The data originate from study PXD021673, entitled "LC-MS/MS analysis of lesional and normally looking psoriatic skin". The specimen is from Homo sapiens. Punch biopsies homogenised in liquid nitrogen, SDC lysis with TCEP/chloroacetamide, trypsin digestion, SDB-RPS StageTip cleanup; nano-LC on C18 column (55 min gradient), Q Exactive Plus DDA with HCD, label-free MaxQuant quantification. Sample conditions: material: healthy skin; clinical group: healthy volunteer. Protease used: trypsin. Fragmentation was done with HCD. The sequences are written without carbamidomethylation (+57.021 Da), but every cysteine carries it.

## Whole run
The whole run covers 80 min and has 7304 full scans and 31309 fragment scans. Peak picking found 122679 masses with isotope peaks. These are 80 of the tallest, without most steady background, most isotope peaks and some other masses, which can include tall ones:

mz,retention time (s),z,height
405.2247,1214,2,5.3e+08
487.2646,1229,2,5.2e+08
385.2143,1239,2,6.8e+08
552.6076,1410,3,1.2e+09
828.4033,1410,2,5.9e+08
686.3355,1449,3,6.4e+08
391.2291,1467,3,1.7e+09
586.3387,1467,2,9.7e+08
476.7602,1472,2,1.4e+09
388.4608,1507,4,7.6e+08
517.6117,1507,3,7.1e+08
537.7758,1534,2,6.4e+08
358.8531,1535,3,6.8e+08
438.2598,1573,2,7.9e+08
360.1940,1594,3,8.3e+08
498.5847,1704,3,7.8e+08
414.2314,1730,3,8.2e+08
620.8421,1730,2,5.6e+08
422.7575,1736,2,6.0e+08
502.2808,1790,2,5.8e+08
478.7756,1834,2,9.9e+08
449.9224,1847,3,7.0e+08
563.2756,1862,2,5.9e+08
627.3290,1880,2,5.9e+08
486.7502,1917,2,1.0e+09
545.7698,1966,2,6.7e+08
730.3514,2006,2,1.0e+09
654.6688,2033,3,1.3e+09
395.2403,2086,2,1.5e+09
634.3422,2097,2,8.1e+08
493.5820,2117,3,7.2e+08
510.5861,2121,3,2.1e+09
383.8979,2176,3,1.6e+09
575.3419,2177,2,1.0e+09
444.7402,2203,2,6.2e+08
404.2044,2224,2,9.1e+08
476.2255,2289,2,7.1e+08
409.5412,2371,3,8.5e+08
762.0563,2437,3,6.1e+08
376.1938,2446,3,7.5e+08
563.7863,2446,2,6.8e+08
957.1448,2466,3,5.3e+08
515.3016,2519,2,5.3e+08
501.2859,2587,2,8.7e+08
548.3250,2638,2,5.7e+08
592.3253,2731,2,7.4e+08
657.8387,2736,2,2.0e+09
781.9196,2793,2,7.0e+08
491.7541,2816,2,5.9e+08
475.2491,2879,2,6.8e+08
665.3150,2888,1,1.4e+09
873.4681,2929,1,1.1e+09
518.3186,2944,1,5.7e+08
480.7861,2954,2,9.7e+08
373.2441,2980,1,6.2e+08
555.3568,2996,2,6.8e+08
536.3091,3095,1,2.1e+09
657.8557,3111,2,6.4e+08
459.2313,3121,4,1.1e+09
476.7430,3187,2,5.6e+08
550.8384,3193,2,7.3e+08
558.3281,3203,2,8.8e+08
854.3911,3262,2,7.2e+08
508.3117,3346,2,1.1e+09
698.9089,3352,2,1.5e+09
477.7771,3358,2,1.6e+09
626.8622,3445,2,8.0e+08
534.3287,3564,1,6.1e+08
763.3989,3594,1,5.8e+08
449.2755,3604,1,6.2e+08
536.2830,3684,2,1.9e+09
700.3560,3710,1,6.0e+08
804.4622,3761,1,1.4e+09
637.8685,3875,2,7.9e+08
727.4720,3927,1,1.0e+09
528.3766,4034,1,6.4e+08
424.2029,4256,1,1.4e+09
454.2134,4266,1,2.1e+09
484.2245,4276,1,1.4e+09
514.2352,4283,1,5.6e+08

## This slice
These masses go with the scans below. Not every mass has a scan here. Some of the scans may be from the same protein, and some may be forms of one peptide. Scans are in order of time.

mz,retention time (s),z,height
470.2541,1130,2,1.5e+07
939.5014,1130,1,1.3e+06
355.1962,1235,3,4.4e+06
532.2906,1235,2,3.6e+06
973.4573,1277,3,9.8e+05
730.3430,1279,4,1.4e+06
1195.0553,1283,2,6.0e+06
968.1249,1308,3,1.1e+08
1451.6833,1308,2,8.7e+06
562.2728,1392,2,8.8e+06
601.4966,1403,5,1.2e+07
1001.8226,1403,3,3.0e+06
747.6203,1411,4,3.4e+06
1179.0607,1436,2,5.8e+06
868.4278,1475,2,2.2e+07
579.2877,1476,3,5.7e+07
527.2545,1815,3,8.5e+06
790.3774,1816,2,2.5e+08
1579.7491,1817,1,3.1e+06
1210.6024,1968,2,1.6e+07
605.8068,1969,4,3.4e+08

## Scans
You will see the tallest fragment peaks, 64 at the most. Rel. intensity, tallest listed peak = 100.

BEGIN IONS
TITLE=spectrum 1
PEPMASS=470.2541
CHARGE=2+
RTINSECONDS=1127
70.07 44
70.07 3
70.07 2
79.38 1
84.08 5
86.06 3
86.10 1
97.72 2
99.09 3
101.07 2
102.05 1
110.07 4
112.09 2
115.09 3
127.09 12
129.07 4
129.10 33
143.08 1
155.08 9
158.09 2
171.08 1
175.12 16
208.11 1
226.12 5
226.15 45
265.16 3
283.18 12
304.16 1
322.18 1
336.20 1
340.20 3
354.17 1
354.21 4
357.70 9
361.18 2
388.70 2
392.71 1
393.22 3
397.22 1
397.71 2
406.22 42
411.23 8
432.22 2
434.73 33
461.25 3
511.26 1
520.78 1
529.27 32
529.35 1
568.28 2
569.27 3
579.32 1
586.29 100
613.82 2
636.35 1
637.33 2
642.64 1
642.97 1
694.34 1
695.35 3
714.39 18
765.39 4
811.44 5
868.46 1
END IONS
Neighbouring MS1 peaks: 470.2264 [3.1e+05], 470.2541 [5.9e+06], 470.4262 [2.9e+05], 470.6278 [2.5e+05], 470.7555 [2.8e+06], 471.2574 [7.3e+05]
Labelled peaks: 175.12: y1 +R | 304.16: y2 +E | 361.18: y3 +G | 432.22: y4 +A | 529.27: y5 +P | 586.29: y6 +G | 714.39: y7 +K | 357.70: y7(2+) | 811.44: y8 +P | 406.22: y8(2+) | 868.46: y9 +G | 434.73: y9(2+) | 129.07: b2 +AG | 226.12: b3 +P | 354.21: b4 +K | 411.23: b5 +G | 579.32: b7 +PA | 636.35: b8 +G | 765.39: b9 +E | 158.09: y1-NH3 | 511.26: y5-H2O | 568.28: y6-H2O | 569.27: y6-NH3 | 397.22: y8-H2O(2+) | 397.71: y8-NH3(2+) | 208.11: b3-H2O | 336.20: b4-H2O | 393.22: b5-H2O | 101.07: a2 | 461.25: prec-H2O(2+) | 127.09: GP-CO internal | 155.08: GP internal | 226.15: PK internal | 283.18: GPK internal | 340.20: GPKG internal | 70.07: imm P | 84.08: imm K-NH3 | 102.05: imm E | 112.09: imm R-NH3
Interpretation: AGPKGPAGER (99%)
From: Collagen alpha-1(I) chain (COL1A1, P02452)

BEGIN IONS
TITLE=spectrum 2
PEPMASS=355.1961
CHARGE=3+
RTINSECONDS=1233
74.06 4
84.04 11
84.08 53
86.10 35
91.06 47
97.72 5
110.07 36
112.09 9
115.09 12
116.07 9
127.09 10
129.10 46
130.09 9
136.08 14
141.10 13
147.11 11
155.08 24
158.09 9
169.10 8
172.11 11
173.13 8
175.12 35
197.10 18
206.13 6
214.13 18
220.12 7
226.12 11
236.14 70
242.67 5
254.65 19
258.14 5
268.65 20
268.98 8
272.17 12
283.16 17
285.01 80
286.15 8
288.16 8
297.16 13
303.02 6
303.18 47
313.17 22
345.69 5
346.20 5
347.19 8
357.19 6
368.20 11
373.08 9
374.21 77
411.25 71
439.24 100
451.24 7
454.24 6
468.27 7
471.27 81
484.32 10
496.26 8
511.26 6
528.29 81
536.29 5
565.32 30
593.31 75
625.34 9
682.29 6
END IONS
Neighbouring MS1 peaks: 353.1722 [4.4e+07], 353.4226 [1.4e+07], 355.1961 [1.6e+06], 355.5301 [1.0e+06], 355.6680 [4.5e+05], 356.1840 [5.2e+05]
Labelled peaks: 175.12: y1 +R | 303.18: y3 +GA | 374.21: y4 +A | 471.27: y5 +P | 236.14: y5(2+) | 528.29: y6 +G | 625.34: y7 +P | 313.17: y7(2+) | 214.13: b2 +GR | 368.20: b4 +PG | 439.24: b5 +A | 220.12: b5(2+) | 536.29: b6 +P | 268.65: b6(2+) | 593.31: b7 +G | 297.16: b7(2+) | 345.69: b8(2+) +P | 158.09: y1-NH3 | 286.15: y3-NH3 | 357.19: y4-NH3 | 454.24: y5-NH3 | 511.26: y6-NH3 | 197.10: b2-NH3 | 288.16: b7-H2O(2+) | 411.25: a5 | 565.32: a7 | 127.09: PG-CO internal | 141.10: AP-CO internal | 155.08: PG internal | 169.10: AP internal | 226.12: PGA internal | 112.09: imm R-NH3
Interpretation: GRPGAPGPAGAR (99%)
From: Collagen alpha-1(I) chain (COL1A1, P02452)

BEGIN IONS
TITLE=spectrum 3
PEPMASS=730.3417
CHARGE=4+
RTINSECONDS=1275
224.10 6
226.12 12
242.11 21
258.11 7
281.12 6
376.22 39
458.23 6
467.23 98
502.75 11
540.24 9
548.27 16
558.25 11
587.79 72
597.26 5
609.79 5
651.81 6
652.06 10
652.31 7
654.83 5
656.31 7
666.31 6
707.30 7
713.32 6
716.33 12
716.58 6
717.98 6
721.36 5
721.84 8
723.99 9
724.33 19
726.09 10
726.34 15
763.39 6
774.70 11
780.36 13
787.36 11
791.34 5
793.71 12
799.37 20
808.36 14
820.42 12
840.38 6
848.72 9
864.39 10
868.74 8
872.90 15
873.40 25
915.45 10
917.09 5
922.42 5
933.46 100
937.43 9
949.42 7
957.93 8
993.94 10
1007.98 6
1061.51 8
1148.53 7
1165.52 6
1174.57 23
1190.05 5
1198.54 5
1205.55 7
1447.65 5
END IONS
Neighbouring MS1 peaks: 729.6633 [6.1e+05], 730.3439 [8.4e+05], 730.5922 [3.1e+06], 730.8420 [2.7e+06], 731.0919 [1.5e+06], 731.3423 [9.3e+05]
Labelled peaks: 376.22: y4 | 548.27: y6 +GD | 763.39: y8 +SK | 820.42: y9 +G | 933.46: y10 +P[Oxidation] | 467.23: y10(2+) | 502.75: y11(2+) +A | 1061.51: y12 +G | 1174.57: y13 +P[Oxidation] | 587.79: y13(2+) | 652.31: y14(2+) +E | 1447.65: y16 +SG | 724.33: y16(2+) | 774.70: y26(3+) | 1190.05: y27(2+) +G | 793.71: y27(3+) | 242.11: b3 +GPS | 540.24: b6 +GP[Oxidation]Q | 597.26: b7 +G | 808.36: b10 +PGG | 872.90: b20(2+) | 957.93: b22(2+) +P[Oxidation]G | 915.45: y10-H2O | 458.23: y10-H2O(2+) | 224.10: b3-H2O | 281.12: b4-H2O | 799.37: b19-H2O(2+) | 864.39: b20-NH3(2+) | 949.42: b22-NH3(2+) | 1205.55: b28-H2O(2+) | 780.36: a10 | 726.09: prec-NH3(4+) | 258.11: SGP[Oxidation] internal | 558.25: P[Oxidation]GSKGD internal | 726.34: prec-NH3(4+) M+1 | 873.40: b20(2+) M+1
Interpretation: GPSGP[Oxidation]QGPGGPP[Oxidation]GPKGNSGEP[Oxidation]GAP[Oxidation]GSKGDTGAK (25%); alternatively something unlisted (75%)
From: Collagen alpha-1(I) chain (COL1A1, P02452), if the peptide is right

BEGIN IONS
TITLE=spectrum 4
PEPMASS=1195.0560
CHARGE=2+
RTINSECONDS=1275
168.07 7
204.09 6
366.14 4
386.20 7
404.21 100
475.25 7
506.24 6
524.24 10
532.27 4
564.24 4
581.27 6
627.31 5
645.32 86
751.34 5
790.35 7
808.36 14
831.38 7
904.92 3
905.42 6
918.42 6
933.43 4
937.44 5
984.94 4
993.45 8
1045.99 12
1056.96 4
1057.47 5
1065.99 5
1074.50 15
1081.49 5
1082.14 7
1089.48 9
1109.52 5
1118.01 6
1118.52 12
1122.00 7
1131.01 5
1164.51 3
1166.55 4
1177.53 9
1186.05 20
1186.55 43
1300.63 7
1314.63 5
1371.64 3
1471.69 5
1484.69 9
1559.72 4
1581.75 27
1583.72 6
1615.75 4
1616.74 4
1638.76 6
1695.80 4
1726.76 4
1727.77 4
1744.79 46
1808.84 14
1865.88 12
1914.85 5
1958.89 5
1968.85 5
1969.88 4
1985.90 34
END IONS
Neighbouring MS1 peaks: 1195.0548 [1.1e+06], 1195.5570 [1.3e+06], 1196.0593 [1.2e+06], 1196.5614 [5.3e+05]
Labelled peaks: 404.21: y4 | 475.25: y5 +A | 532.27: y6 +G | 645.32: y7 +P[Oxidation] | 831.38: y9 +GE | 918.42: y10 +S | 1089.48: y12 +GN | 1314.63: y14 +PK | 1371.64: y15 +G | 1484.69: y16 +P[Oxidation] | 1581.75: y17 +P | 1638.76: y18 +G | 1695.80: y19 +G | 1808.84: y20 +P[Oxidation] | 904.92: y20(2+) | 1865.88: y21 +G | 933.43: y21(2+) | 1045.99: y23(2+) +PQ | 1074.50: y24(2+) +G | 1118.01: y25(2+) +S | 1166.55: y26(2+) +P | 524.24: b6 | 581.27: b7 +G | 751.34: b9 +P[Oxidation]G | 808.36: b10 +G | 905.42: b11 +P | 1300.63: b15 | 1471.69: b17 +GN | 1615.75: b19 +SG | 1744.79: b20 +E | 1914.85: b22 +P[Oxidation]G | 1985.90: b23 +A | 993.45: b23(2+) | 1122.00: b26(2+) +P[Oxidation]GS | 386.20: y4-H2O | 627.31: y7-H2O | 1065.99: y24-NH3(2+) | 1109.52: y25-NH3(2+) | 506.24: b6-H2O | 564.24: b7-NH3 | 790.35: b10-H2O | 1057.47: b13-H2O | 1726.76: b20-H2O | 1727.77: b20-NH3 | 1968.85: b23-NH3 | 984.94: b23-NH3(2+) | 1186.05: prec-H2O(2+) | 1186.55: prec-NH3(2+) | 1118.52: y25(2+) M+1
Interpretation: GPSGPQGP[Oxidation]GGPP[Oxidation]GPKGNSGEP[Oxidation]GAP[Oxidation]GSK (75%); alternatively something unlisted (25%)
From: Collagen alpha-1(I) chain (COL1A1, P02452), if the peptide is right

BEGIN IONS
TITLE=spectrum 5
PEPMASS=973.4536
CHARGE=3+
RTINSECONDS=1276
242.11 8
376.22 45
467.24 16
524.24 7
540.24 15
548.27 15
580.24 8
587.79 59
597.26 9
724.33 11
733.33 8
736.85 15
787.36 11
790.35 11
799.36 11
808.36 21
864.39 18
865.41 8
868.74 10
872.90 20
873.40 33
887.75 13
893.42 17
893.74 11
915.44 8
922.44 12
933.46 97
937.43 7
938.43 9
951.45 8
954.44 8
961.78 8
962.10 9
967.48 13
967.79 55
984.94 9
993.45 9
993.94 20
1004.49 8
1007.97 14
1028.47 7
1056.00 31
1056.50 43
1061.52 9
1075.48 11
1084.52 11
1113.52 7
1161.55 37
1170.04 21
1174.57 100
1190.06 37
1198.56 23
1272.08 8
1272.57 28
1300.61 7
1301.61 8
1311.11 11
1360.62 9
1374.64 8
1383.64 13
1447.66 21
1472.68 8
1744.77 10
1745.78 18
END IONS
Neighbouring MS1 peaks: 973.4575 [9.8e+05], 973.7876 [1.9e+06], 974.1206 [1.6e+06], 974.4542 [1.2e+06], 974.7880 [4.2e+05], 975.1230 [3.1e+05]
Labelled peaks: 376.22: y4 | 548.27: y6 +GD | 933.46: y10 | 467.24: y10(2+) | 1004.49: y11 +A | 1061.52: y12 +G | 1174.57: y13 +P[Oxidation] | 587.79: y13(2+) | 1360.62: y15 +GE | 1447.66: y16 +S | 724.33: y16(2+) | 922.44: y20(2+) | 1056.00: y23(2+) +PP[Oxidation]G | 1084.52: y24(2+) +G | 1161.55: y26(2+) +PG | 1190.06: y27(2+) +G | 242.11: b3 +GPS | 540.24: b6 +GP[Oxidation]Q | 597.26: b7 +G | 808.36: b10 +PGG | 1075.48: b13 +PP[Oxidation]G | 1300.61: b15 +PK | 1744.77: b20 | 872.90: b20(2+) | 993.45: b23(2+) +P[Oxidation]GA | 1272.08: b29(2+) | 915.44: y10-H2O | 865.41: y19-NH3(2+) | 1301.61: y29-H2O(2+) | 580.24: b7-NH3 | 733.33: b9-H2O | 790.35: b10-H2O | 799.36: b19-H2O(2+) | 864.39: b20-NH3(2+) | 984.94: b23-NH3(2+) | 967.79: prec-NH3(3+) | 873.40: b20(2+) M+1 | 1056.50: y23(2+) M+1 | 1745.78: b20 M+1
Interpretation: GPSGP[Oxidation]QGPGGPP[Oxidation]GPKGNSGEP[Oxidation]GAP[Oxidation]GSKGDTGAK (25%); alternatively GP[Oxidation]SGPQGPGGPP[Oxidation]GPKGNSGEP[Oxidation]GAP[Oxidation]GSKGDTGAK (10%); alternatively something unlisted (65%)
The fragments leave the site open.
From: Collagen alpha-1(I) chain (COL1A1, P02452), if the peptide is right

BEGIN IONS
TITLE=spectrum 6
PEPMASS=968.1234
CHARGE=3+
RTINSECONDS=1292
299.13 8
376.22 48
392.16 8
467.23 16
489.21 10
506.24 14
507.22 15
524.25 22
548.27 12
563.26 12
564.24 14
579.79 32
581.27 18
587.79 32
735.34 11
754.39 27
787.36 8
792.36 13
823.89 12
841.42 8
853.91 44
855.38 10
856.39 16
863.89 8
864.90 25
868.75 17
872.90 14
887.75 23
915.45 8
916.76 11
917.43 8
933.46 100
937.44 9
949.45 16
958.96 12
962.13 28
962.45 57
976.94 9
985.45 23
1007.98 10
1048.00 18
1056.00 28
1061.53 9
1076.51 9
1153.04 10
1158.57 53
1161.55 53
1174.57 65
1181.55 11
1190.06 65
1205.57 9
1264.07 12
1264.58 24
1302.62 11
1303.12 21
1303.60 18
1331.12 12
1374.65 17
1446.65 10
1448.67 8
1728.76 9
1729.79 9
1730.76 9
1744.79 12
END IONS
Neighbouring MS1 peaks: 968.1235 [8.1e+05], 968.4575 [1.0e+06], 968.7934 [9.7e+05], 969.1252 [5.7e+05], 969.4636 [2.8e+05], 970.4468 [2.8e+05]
Labelled peaks: none
Interpretation: none found

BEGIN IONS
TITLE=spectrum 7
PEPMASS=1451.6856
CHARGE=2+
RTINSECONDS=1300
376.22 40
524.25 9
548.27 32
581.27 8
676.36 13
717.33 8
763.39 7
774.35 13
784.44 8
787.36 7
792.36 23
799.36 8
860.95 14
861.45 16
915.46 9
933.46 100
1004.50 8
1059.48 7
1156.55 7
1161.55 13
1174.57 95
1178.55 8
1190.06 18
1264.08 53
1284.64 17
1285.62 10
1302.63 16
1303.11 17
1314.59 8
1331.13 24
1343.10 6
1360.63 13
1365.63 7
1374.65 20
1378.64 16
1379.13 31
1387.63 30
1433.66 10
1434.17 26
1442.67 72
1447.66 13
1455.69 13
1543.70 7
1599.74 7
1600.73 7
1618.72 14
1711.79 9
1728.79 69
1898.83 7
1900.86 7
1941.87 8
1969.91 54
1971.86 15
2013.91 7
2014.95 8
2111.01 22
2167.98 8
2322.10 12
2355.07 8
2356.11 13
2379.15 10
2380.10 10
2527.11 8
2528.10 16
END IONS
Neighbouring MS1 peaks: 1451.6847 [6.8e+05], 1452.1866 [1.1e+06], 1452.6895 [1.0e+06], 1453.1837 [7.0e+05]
Labelled peaks: 376.22: y4 | 548.27: y6 +GD | 676.36: y7 +K | 763.39: y8 +S | 933.46: y10 +P[Oxidation]G | 1004.50: y11 +A | 1174.57: y13 +P[Oxidation]G | 1360.63: y15 +GE | 1447.66: y16 +S | 1618.72: y18 +GN | 2013.91: y22 | 2111.01: y23 +P | 2167.98: y24 +G | 2322.10: y26 +PG | 1161.55: y26(2+) | 2379.15: y27 +G | 1190.06: y27(2+) | 1302.63: y29(2+) +PQ | 1331.13: y30(2+) +G | 1374.65: y31(2+) +S | 524.25: b6 | 581.27: b7 +G | 792.36: b10 +PGG | 1059.48: b13 +PP[Oxidation]G | 1156.55: b14 +P | 1284.64: b15 +K | 1455.69: b17 +GN | 1599.74: b19 +SG | 1728.79: b20 +E | 1898.83: b22 +P[Oxidation]G | 1969.91: b23 +A | 2355.07: b27 | 2527.11: b29 +GD | 1264.08: b29(2+) | 1314.59: b30(2+) +T | 1343.10: b31(2+) +G | 1378.64: b32(2+) +A | 915.46: y10-H2O | 1285.62: y14-H2O | 1543.70: y17-H2O | 1600.73: y18-H2O | 1365.63: y31-H2O(2+) | 717.33: b9-H2O | 774.35: b10-H2O | 1711.79: b20-NH3 | 1442.67: prec-H2O(2+) | 2528.10: b29 M+1
Interpretation: GPSGPQGPGGPP[Oxidation]GPKGNSGEP[Oxidation]GAP[Oxidation]GSKGDTGAK (70%); alternatively something unlisted (30%)
From: Collagen alpha-1(I) chain (COL1A1, P02452), if the peptide is right

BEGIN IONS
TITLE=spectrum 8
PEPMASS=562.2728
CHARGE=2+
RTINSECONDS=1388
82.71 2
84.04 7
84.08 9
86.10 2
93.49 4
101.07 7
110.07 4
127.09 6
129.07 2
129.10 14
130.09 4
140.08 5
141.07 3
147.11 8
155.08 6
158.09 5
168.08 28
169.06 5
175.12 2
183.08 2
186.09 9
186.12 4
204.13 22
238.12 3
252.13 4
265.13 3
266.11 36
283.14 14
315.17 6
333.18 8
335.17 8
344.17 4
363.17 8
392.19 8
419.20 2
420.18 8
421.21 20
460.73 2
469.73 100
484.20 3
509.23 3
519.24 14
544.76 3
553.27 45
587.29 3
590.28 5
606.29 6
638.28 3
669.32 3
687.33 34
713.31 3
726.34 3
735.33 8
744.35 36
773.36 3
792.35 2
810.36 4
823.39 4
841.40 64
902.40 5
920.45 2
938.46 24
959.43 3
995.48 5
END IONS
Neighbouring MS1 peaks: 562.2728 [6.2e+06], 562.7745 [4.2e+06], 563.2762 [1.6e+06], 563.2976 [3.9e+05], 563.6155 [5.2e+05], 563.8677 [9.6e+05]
Labelled peaks: 147.11: y1 +K | 204.13: y2 +G | 333.18: y3 +E | 519.24: y5 +GE | 590.28: y6 +A | 687.33: y7 +P | 344.17: y7(2+) | 744.35: y8 +G | 841.40: y9 +P | 421.21: y9(2+) | 938.46: y10 +P | 469.73: y10(2+) | 995.48: y11 +G | 186.09: b2 +QG | 283.14: b3 +P | 129.10: y1-H2O | 130.09: y1-NH3 | 186.12: y2-H2O | 315.17: y3-H2O | 669.32: y7-H2O | 726.34: y8-H2O | 823.39: y9-H2O | 920.45: y10-H2O | 460.73: y10-H2O(2+) | 168.08: b2-H2O | 169.06: b2-NH3 | 265.13: b3-H2O | 266.11: b3-NH3 | 363.17: b4-NH3 | 419.20: b5-H2O | 587.29: b7-H2O | 773.36: b9-H2O | 902.40: b10-H2O | 101.07: a1 | 158.09: a2 | 553.27: prec-H2O(2+) | 127.09: GP-CO internal | 129.07: AG internal | 155.08: GP internal | 252.13: GPP internal | 484.20: PAGEE internal | 509.23: PGPAGE internal | 84.04: imm E-H2O | 84.08: imm K-NH3
Interpretation: QGPPGPAGEEGK (99%)
From: Collagen alpha-1(I) chain (COL1A1, P02452)

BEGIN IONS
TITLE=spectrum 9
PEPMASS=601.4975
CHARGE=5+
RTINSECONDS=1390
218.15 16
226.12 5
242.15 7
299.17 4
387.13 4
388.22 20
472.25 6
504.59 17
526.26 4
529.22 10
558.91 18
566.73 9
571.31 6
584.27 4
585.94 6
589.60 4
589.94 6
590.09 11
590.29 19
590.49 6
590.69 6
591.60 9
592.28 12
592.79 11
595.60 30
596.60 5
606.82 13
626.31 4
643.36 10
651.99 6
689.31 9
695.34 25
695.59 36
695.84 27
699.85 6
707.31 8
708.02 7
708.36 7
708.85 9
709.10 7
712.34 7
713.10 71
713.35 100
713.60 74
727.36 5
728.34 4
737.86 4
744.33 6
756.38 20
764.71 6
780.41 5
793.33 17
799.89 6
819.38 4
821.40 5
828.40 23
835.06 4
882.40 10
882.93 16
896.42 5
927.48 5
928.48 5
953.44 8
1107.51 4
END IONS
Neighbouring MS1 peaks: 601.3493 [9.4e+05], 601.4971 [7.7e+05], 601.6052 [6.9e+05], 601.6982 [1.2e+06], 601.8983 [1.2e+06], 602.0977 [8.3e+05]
Labelled peaks: 218.15: y2 +AK | 388.22: y4 +P[Oxidation]G | 928.48: y10 | 606.82: y13(2+) +AGR | 699.85: y15(2+) +GE | 756.38: y16(2+) +P[Oxidation] | 504.59: y16(3+) | 799.89: y17(2+) +S | 828.40: y18(2+) +G | 651.99: y21(3+) +GP[Oxidation]K | 708.02: y23(3+) +PA | 764.71: y25(3+) +P[Oxidation]G | 590.09: y32(5+) | 226.12: b3 +GPA | 712.34: b8 | 882.40: b10 +P[Oxidation]G | 1107.51: b13 +PAG | 896.42: b20(2+) | 835.06: b28(3+) | 819.38: y18-H2O(2+) | 737.86: b17-H2O(2+) | 242.15: AGL internal | 299.17: GP[Oxidation]K internal | 590.29: y32(5+) M+1 | 590.49: y32(5+) M+2 | 590.69: y32(5+) M+3
Interpretation: GPAGERGSP[Oxidation]GPAGP[Oxidation]KGSP[Oxidation]GEAGRP[Oxidation]GEAGLP[Oxidation]GAK (30%); alternatively GPAGERGSP[Oxidation]GP[Oxidation]AGPKGSP[Oxidation]GEAGRP[Oxidation]GEAGLP[Oxidation]GAK (5%); alternatively something unlisted (65%)
The fragments leave the site open.
From: Collagen alpha-1(I) chain (COL1A1, P02452), if the peptide is right

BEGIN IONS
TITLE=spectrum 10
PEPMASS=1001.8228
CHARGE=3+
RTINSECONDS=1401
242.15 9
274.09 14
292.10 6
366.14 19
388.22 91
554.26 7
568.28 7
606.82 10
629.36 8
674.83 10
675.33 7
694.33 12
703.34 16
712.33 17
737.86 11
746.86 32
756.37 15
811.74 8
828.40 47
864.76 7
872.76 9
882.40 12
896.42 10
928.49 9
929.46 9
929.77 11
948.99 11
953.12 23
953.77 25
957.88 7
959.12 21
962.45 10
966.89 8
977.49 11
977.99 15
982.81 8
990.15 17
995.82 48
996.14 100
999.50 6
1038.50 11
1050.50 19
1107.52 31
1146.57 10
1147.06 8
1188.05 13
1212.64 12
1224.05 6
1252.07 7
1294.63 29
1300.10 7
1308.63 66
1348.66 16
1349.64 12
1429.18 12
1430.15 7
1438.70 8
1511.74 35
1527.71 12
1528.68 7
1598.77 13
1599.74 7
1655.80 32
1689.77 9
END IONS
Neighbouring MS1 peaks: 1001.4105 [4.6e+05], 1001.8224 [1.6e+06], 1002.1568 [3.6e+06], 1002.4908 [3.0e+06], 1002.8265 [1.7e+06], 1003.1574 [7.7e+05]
Labelled peaks: 388.22: y4 | 629.36: y7 +AGL | 928.49: y10 +P[Oxidation]GE | 1212.64: y13 +AGR | 606.82: y13(2+) | 1511.74: y16 +P[Oxidation]GE | 756.37: y16(2+) | 1598.77: y17 +S | 1655.80: y18 +G | 828.40: y18(2+) | 948.99: y20(2+) +P[Oxidation]K | 977.49: y21(2+) +G | 1146.57: y25(2+) | 982.81: y32(3+) | 568.28: b6 | 712.33: b8 +GS | 882.40: b10 +P[Oxidation]G | 1050.50: b12 +PA | 1107.52: b13 +G | 554.26: b13(2+) | 1348.66: b15 +P[Oxidation]K | 674.83: b15(2+) | 703.34: b16(2+) +G | 746.86: b17(2+) +S | 896.42: b20(2+) +P[Oxidation]GE | 1038.50: b23(2+) +AGR | 1188.05: b26(2+) +P[Oxidation]GE | 1252.07: b28(2+) +AG | 1308.63: b29(2+) +L | 1429.18: b32(2+) +P[Oxidation]GA | 694.33: b8-H2O | 962.45: b11-NH3 | 737.86: b17-H2O(2+) | 1300.10: b29-NH3(2+) | 995.82: prec-H2O(3+) | 996.14: prec-NH3(3+) | 242.15: P[Oxidation]K internal | 977.99: y21(2+) M+1
Interpretation: GPAGERGSP[Oxidation]GPAGP[Oxidation]KGSP[Oxidation]GEAGRP[Oxidation]GEAGLP[Oxidation]GAK (40%); alternatively something unlisted (60%)
From: Collagen alpha-1(I) chain (COL1A1, P02452), if the peptide is right

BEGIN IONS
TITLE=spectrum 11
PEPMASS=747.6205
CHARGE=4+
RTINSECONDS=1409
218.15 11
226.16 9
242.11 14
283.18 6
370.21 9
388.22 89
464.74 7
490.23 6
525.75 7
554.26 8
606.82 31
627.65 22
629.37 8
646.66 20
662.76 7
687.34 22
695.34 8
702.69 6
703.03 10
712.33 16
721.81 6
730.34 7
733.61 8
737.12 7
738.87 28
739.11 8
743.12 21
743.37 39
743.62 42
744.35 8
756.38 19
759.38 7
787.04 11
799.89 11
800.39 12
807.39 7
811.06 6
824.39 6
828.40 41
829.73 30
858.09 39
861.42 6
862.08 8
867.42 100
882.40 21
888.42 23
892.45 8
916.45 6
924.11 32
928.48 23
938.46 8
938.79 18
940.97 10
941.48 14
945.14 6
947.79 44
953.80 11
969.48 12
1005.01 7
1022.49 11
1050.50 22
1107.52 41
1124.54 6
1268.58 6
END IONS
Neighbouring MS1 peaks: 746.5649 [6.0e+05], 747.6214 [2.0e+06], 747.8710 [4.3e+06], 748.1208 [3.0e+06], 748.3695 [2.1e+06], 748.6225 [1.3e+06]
Labelled peaks: 218.15: y2 +AK | 388.22: y4 +P[Oxidation]G | 629.37: y7 +AGL | 928.48: y10 +P[Oxidation]GE | 464.74: y10(2+) | 606.82: y13(2+) +AGR | 756.38: y16(2+) +P[Oxidation]GE | 799.89: y17(2+) +S | 828.40: y18(2+) +G | 892.45: y19(2+) +K | 940.97: y20(2+) +P | 627.65: y20(3+) | 969.48: y21(2+) +G | 646.66: y21(3+) | 1005.01: y22(2+) +A | 702.69: y23(3+) +P | 759.38: y25(3+) +P[Oxidation]G | 807.39: y27(3+) +GS | 945.14: y31(3+) | 712.33: b8 | 882.40: b10 +P[Oxidation]G | 490.23: b11(2+) +P | 1050.50: b12 +A | 525.75: b12(2+) | 1107.52: b13 +G | 554.26: b13(2+) | 695.34: b16(2+) +PKG | 738.87: b17(2+) +S | 888.42: b20(2+) +P[Oxidation]GE | 687.34: b23(3+) +AGR | 787.04: b26(3+) +P[Oxidation]GE | 829.73: b28(3+) +AG | 867.42: b29(3+) +L | 924.11: b31(3+) +P[Oxidation]G | 947.79: b32(3+) +A | 370.21: y4-H2O | 730.34: b17-NH3(2+) | 743.12: prec-H2O(4+) | 743.37: prec-NH3(4+) | 226.16: PK internal | 242.11: P[Oxidation]GA internal | 283.18: GPK internal | 703.03: y23(3+) M+1 | 743.62: prec-NH3(4+) M+1 | 800.39: y17(2+) M+1 | 941.48: y20(2+) M+1
Interpretation: GPAGERGSP[Oxidation]GPAGPKGSP[Oxidation]GEAGRP[Oxidation]GEAGLP[Oxidation]GAK (70%); alternatively something unlisted (30%)
From: Collagen alpha-1(I) chain (COL1A1, P02452), if the peptide is right

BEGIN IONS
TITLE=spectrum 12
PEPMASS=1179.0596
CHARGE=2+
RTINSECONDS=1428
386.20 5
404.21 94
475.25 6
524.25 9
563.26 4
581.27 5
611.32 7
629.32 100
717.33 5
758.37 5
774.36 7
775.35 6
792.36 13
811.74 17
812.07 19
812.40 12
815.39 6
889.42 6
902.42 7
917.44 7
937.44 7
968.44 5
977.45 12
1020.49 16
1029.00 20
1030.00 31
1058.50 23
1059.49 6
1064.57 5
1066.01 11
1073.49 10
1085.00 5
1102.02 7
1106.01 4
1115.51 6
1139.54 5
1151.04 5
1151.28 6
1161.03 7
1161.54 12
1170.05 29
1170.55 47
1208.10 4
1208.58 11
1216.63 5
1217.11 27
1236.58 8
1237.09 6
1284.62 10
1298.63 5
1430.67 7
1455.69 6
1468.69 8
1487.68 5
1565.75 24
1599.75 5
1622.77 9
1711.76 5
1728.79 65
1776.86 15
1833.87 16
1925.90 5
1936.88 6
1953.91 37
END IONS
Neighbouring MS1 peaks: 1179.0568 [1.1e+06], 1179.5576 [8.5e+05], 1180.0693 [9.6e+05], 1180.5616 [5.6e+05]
Labelled peaks: 404.21: y4 | 475.25: y5 +A | 629.32: y7 +PG | 758.37: y8 +E | 815.39: y9 +G | 902.42: y10 +S | 1073.49: y12 +GN | 1298.63: y14 +PK | 1468.69: y16 +P[Oxidation]G | 1565.75: y17 +P | 1622.77: y18 +G | 1776.86: y20 +PG | 1833.87: y21 +G | 917.44: y21(2+) | 1030.00: y23(2+) +PQ | 1058.50: y24(2+) +G | 1102.02: y25(2+) +S | 524.25: b6 | 581.27: b7 +G | 792.36: b10 +PGG | 889.42: b11 +P | 1059.49: b13 +P[Oxidation]G | 1284.62: b15 +PK | 1455.69: b17 +GN | 1599.75: b19 +SG | 1728.79: b20 +E | 1953.91: b23 +PGA | 977.45: b23(2+) | 1106.01: b26(2+) +P[Oxidation]GS | 386.20: y4-H2O | 611.32: y7-H2O | 563.26: b7-H2O | 717.33: b9-H2O | 774.36: b10-H2O | 775.35: b10-NH3 | 1711.76: b20-NH3 | 1936.88: b23-NH3 | 968.44: b23-H2O(2+) | 1925.90: a23 | 1170.05: prec-H2O(2+) | 1170.55: prec-NH3(2+)
Interpretation: GPSGPQGPGGPP[Oxidation]GPKGNSGEPGAP[Oxidation]GSK (70%); alternatively something unlisted (30%)
From: Collagen alpha-1(I) chain (COL1A1, P02452), if the peptide is right

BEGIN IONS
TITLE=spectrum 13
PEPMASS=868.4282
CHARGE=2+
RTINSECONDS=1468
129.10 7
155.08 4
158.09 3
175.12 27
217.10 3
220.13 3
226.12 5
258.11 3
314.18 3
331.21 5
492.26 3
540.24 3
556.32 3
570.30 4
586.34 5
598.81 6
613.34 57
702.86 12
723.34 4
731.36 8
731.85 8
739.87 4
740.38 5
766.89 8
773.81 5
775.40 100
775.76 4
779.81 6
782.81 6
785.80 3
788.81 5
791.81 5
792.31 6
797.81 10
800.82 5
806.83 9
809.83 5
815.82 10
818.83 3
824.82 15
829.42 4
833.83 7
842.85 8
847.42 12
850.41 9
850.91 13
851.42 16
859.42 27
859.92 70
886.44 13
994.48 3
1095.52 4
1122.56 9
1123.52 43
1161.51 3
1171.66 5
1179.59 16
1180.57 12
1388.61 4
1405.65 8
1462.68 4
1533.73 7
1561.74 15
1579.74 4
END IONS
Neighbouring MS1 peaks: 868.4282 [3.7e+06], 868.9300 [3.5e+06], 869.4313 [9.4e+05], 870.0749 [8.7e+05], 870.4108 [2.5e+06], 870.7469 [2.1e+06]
Labelled peaks: 175.12: y1 +R | 331.21: y3 +GV | 556.32: y5 +PQ | 613.34: y6 +G | 829.42: y8 +SE | 886.44: y9 +G | 570.30: y11(2+) +PR | 598.81: y12(2+) +G | 775.40: y16(2+) | 258.11: b3 +GEA | 540.24: b6 +GPQ | 850.41: b9 +GPR | 994.48: b11 +GS | 1123.52: b12 +E | 1405.65: b15 +GPQ | 1462.68: b16 +G | 1561.74: b17 +V | 158.09: y1-NH3 | 314.18: y3-NH3 | 1122.56: y11-NH3 | 1179.59: y12-NH3 | 702.86: y14-NH3(2+) | 731.36: y15-NH3(2+) | 766.89: y16-NH3(2+) | 1388.61: b15-NH3 | 1095.52: a12 | 859.42: prec-H2O(2+) | 859.92: prec-NH3(2+) | 155.08: GP internal | 226.12: PQ internal
Interpretation: GEAGPQGPRGSEGPQGVR (99%)
From: Collagen alpha-1(I) chain (COL1A1, P02452)

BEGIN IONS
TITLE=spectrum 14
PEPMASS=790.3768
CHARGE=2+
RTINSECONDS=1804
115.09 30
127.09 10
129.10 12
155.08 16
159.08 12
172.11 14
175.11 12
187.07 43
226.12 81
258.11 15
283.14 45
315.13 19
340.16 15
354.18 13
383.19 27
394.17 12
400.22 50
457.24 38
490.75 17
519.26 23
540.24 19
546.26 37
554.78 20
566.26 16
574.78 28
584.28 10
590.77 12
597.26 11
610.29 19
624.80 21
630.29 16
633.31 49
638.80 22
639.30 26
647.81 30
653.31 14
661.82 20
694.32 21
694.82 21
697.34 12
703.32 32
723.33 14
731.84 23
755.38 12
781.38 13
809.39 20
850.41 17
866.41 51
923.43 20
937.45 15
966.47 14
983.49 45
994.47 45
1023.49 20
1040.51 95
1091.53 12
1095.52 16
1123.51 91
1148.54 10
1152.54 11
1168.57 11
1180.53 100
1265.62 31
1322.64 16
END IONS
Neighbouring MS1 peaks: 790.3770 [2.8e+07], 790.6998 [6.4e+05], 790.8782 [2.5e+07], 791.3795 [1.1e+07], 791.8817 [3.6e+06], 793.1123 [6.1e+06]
Compared with scan 13, this peptide measures about 156.10 Da lighter. The peaks in common include scan 13's b3, b6, b9, b11 and b12. Shifted by that mass, divided by the ion's charge: scan 13's y3 to 175.11 (y2 here), y5 to 400.22 (y4 here), y6 to 457.24 (y5 here), y16(2+) to 697.34 (y15(2+) here).
Labelled peaks: 175.11: y2 +GV | 400.22: y4 +PQ | 457.24: y5 +G | 983.49: y10 | 1040.51: y11 +G | 1168.57: y12 +Q | 1265.62: y13 +P | 633.31: y13(2+) | 1322.64: y14 +G | 661.82: y14(2+) | 697.34: y15(2+) +A | 187.07: b2 +GE | 258.11: b3 +A | 315.13: b4 +G | 540.24: b6 +PQ | 597.26: b7 +G | 694.32: b8 +P | 850.41: b9 +R | 994.47: b11 +GS | 1123.51: b12 +E | 1180.53: b13 +G | 590.77: b13(2+) | 639.30: b14(2+) +P | 703.32: b15(2+) +Q | 731.84: b16(2+) +G | 383.19: y4-NH3 | 966.47: y10-NH3 | 1023.49: y11-NH3 | 624.80: y13-NH3(2+) | 653.31: y14-NH3(2+) | 394.17: b5-H2O | 630.29: b14-H2O(2+) | 694.82: b15-NH3(2+) | 723.33: b16-NH3(2+) | 159.08: a2 | 1095.52: a12 | 1152.54: a13 | 781.38: prec-H2O(2+) | 127.09: GP-CO internal | 155.08: GP internal | 226.12: PQ internal | 283.14: GPQ internal | 340.16: GPQG internal | 354.18: AGPQ internal | 584.28: PRGSEG internal
Interpretation: GEAGPQGPRGSEGPQGV (98%)
From: Collagen alpha-1(I) chain (COL1A1, P02452)

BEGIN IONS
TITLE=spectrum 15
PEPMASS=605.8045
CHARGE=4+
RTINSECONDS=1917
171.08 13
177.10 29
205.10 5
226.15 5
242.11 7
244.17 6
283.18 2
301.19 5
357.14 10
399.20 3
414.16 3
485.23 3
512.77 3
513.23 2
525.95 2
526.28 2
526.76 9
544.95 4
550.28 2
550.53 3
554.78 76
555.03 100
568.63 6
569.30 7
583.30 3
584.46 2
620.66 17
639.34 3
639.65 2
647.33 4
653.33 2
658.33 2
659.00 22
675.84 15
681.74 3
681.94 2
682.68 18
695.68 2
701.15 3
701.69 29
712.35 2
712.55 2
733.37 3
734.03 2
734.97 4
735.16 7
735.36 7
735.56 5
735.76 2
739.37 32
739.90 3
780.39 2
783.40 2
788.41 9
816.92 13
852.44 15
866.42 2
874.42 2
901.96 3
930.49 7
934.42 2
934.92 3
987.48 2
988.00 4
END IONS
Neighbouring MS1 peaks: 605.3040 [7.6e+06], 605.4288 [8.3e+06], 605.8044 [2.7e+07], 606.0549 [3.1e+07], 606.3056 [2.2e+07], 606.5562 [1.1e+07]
Labelled peaks: 244.17: y2 +PK | 301.19: y3 +G | 639.34: y7 | 783.40: y9 +GS | 647.33: y14(2+) | 675.84: y15(2+) +G | 788.41: y17(2+) +PK | 525.95: y17(3+) | 816.92: y18(2+) +G | 544.95: y18(3+) | 852.44: y19(2+) +A | 568.63: y19(3+) | 930.49: y21(2+) +GV | 620.66: y21(3+) | 988.00: y22(2+) +D | 659.00: y22(3+) | 682.68: y23(3+) +A | 701.69: y24(3+) +G | 739.37: y25(3+) +P[Oxidation] | 554.78: y25(4+) | 205.10: b2 +GF | 226.15: y2-H2O | 283.18: y3-H2O | 526.76: b12-H2O(2+) | 177.10: a2 | 171.08: P[Oxidation]G internal | 242.11: P[Oxidation]GA internal | 357.14: P[Oxidation]GAD internal | 414.16: P[Oxidation]GADG internal | 513.23: P[Oxidation]GADGV internal | 526.28: y17(3+) M+1 | 555.03: y25(4+) M+1
Interpretation: GFP[Oxidation]GADGVAGPKGPAGERGSP[Oxidation]GPAGPK (65%); alternatively something unlisted (35%)
From: Collagen alpha-1(I) chain (COL1A1, P02452), if the peptide is right

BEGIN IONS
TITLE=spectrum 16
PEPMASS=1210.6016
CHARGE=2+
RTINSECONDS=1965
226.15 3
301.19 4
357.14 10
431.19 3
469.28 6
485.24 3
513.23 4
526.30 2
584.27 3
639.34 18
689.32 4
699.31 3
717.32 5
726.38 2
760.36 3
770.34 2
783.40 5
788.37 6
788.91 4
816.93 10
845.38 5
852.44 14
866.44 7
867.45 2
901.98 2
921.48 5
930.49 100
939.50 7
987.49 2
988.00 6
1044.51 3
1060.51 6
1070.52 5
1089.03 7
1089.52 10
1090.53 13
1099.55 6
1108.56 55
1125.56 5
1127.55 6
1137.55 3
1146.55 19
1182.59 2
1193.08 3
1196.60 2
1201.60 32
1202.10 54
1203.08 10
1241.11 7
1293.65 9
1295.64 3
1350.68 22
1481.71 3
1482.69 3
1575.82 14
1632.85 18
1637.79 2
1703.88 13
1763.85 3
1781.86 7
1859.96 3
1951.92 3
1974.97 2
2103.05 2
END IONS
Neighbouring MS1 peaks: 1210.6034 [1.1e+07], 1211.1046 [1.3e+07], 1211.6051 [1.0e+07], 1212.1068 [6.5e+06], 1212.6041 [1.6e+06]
Labelled peaks: 301.19: y3 +GPK | 469.28: y5 +PA | 526.30: y6 +G | 639.34: y7 +P[Oxidation] | 726.38: y8 +S | 783.40: y9 +G | 939.50: y10 +R | 1125.56: y12 +GE | 1196.60: y13 +A | 1293.65: y14 +P | 1350.68: y15 +G | 1575.82: y17 +PK | 1632.85: y18 +G | 816.93: y18(2+) | 1703.88: y19 +A | 852.44: y19(2+) | 901.98: y20(2+) +V | 1859.96: y21 +G | 930.49: y21(2+) | 988.00: y22(2+) +D | 2103.05: y24 +GA | 1108.56: y25(2+) +P[Oxidation] | 717.32: b8 | 845.38: b10 +AG | 1070.52: b12 +PK | 1127.55: b13 +G | 1295.64: b15 +PA | 1481.71: b17 +GE | 1637.79: b18 +R | 1781.86: b20 +GS | 1951.92: b22 +P[Oxidation]G | 1060.51: b24(2+) +PA | 1089.03: b25(2+) +G | 1137.55: b26(2+) +P | 226.15: y2-H2O | 1099.55: y25-H2O(2+) | 699.31: b8-H2O | 770.34: b9-H2O | 1763.85: b20-H2O | 689.32: a8 | 1201.60: prec-H2O(2+) | 1202.10: prec-NH3(2+) | 357.14: P[Oxidation]GAD internal | 513.23: P[Oxidation]GADGV internal | 1089.52: b25(2+) M+1
Interpretation: GFP[Oxidation]GADGVAGPKGPAGERGSP[Oxidation]GPAGPK (75%); alternatively something unlisted (25%)
From: Collagen alpha-1(I) chain (COL1A1, P02452), if the peptide is right

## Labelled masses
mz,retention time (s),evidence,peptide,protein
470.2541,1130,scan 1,AGPKGPAGER,COL1A1
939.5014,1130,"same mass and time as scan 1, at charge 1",AGPKGPAGER,COL1A1
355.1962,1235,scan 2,GRPGAPGPAGAR,COL1A1
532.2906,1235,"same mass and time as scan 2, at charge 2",GRPGAPGPAGAR,COL1A1
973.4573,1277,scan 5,GPSGP[Oxidation]QGPGGPP[Oxidation]GPKGNSGEP[Oxidation]GAP[Oxidation]GSKGDTGAK (only a guess),"COL1A1, if the peptide is right"
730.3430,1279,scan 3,GPSGP[Oxidation]QGPGGPP[Oxidation]GPKGNSGEP[Oxidation]GAP[Oxidation]GSKGDTGAK (only a guess),"COL1A1, if the peptide is right"
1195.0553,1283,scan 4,GPSGPQGP[Oxidation]GGPP[Oxidation]GPKGNSGEP[Oxidation]GAP[Oxidation]GSK (uncertain),"COL1A1, if the peptide is right"
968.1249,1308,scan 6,unknown,-
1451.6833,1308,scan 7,GPSGPQGPGGPP[Oxidation]GPKGNSGEP[Oxidation]GAP[Oxidation]GSKGDTGAK (uncertain),"COL1A1, if the peptide is right"
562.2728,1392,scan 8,QGPPGPAGEEGK,COL1A1
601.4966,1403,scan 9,GPAGERGSP[Oxidation]GPAGP[Oxidation]KGSP[Oxidation]GEAGRP[Oxidation]GEAGLP[Oxidation]GAK (only a guess),"COL1A1, if the peptide is right"
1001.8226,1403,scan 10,GPAGERGSP[Oxidation]GPAGP[Oxidation]KGSP[Oxidation]GEAGRP[Oxidation]GEAGLP[Oxidation]GAK (only a guess),"COL1A1, if the peptide is right"
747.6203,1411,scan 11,GPAGERGSP[Oxidation]GPAGPKGSP[Oxidation]GEAGRP[Oxidation]GEAGLP[Oxidation]GAK (uncertain),"COL1A1, if the peptide is right"
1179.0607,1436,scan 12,GPSGPQGPGGPP[Oxidation]GPKGNSGEPGAP[Oxidation]GSK (uncertain),"COL1A1, if the peptide is right"
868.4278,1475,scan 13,GEAGPQGPRGSEGPQGVR,COL1A1
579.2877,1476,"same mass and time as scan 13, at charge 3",GEAGPQGPRGSEGPQGVR,COL1A1
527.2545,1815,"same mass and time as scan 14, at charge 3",GEAGPQGPRGSEGPQGV,COL1A1
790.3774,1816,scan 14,GEAGPQGPRGSEGPQGV,COL1A1
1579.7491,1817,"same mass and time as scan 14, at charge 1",GEAGPQGPRGSEGPQGV,COL1A1
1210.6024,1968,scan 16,GFP[Oxidation]GADGVAGPKGPAGERGSP[Oxidation]GPAGPK (uncertain),"COL1A1, if the peptide is right"
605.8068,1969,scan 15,GFP[Oxidation]GADGVAGPKGPAGERGSP[Oxidation]GPAGPK (uncertain),"COL1A1, if the peptide is right"

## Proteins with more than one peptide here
- Scans 1, 2, 8, 13 and 14: 5 peptides of Collagen alpha-1(I) chain (COL1A1, P02452). These scans cover residues 311-322, 353-370, 457-468 and 502-511 of its 1464 residues. Scans 3, 4, 5, 7, 9, 10, 11, 12, 15 and 16 may belong here too.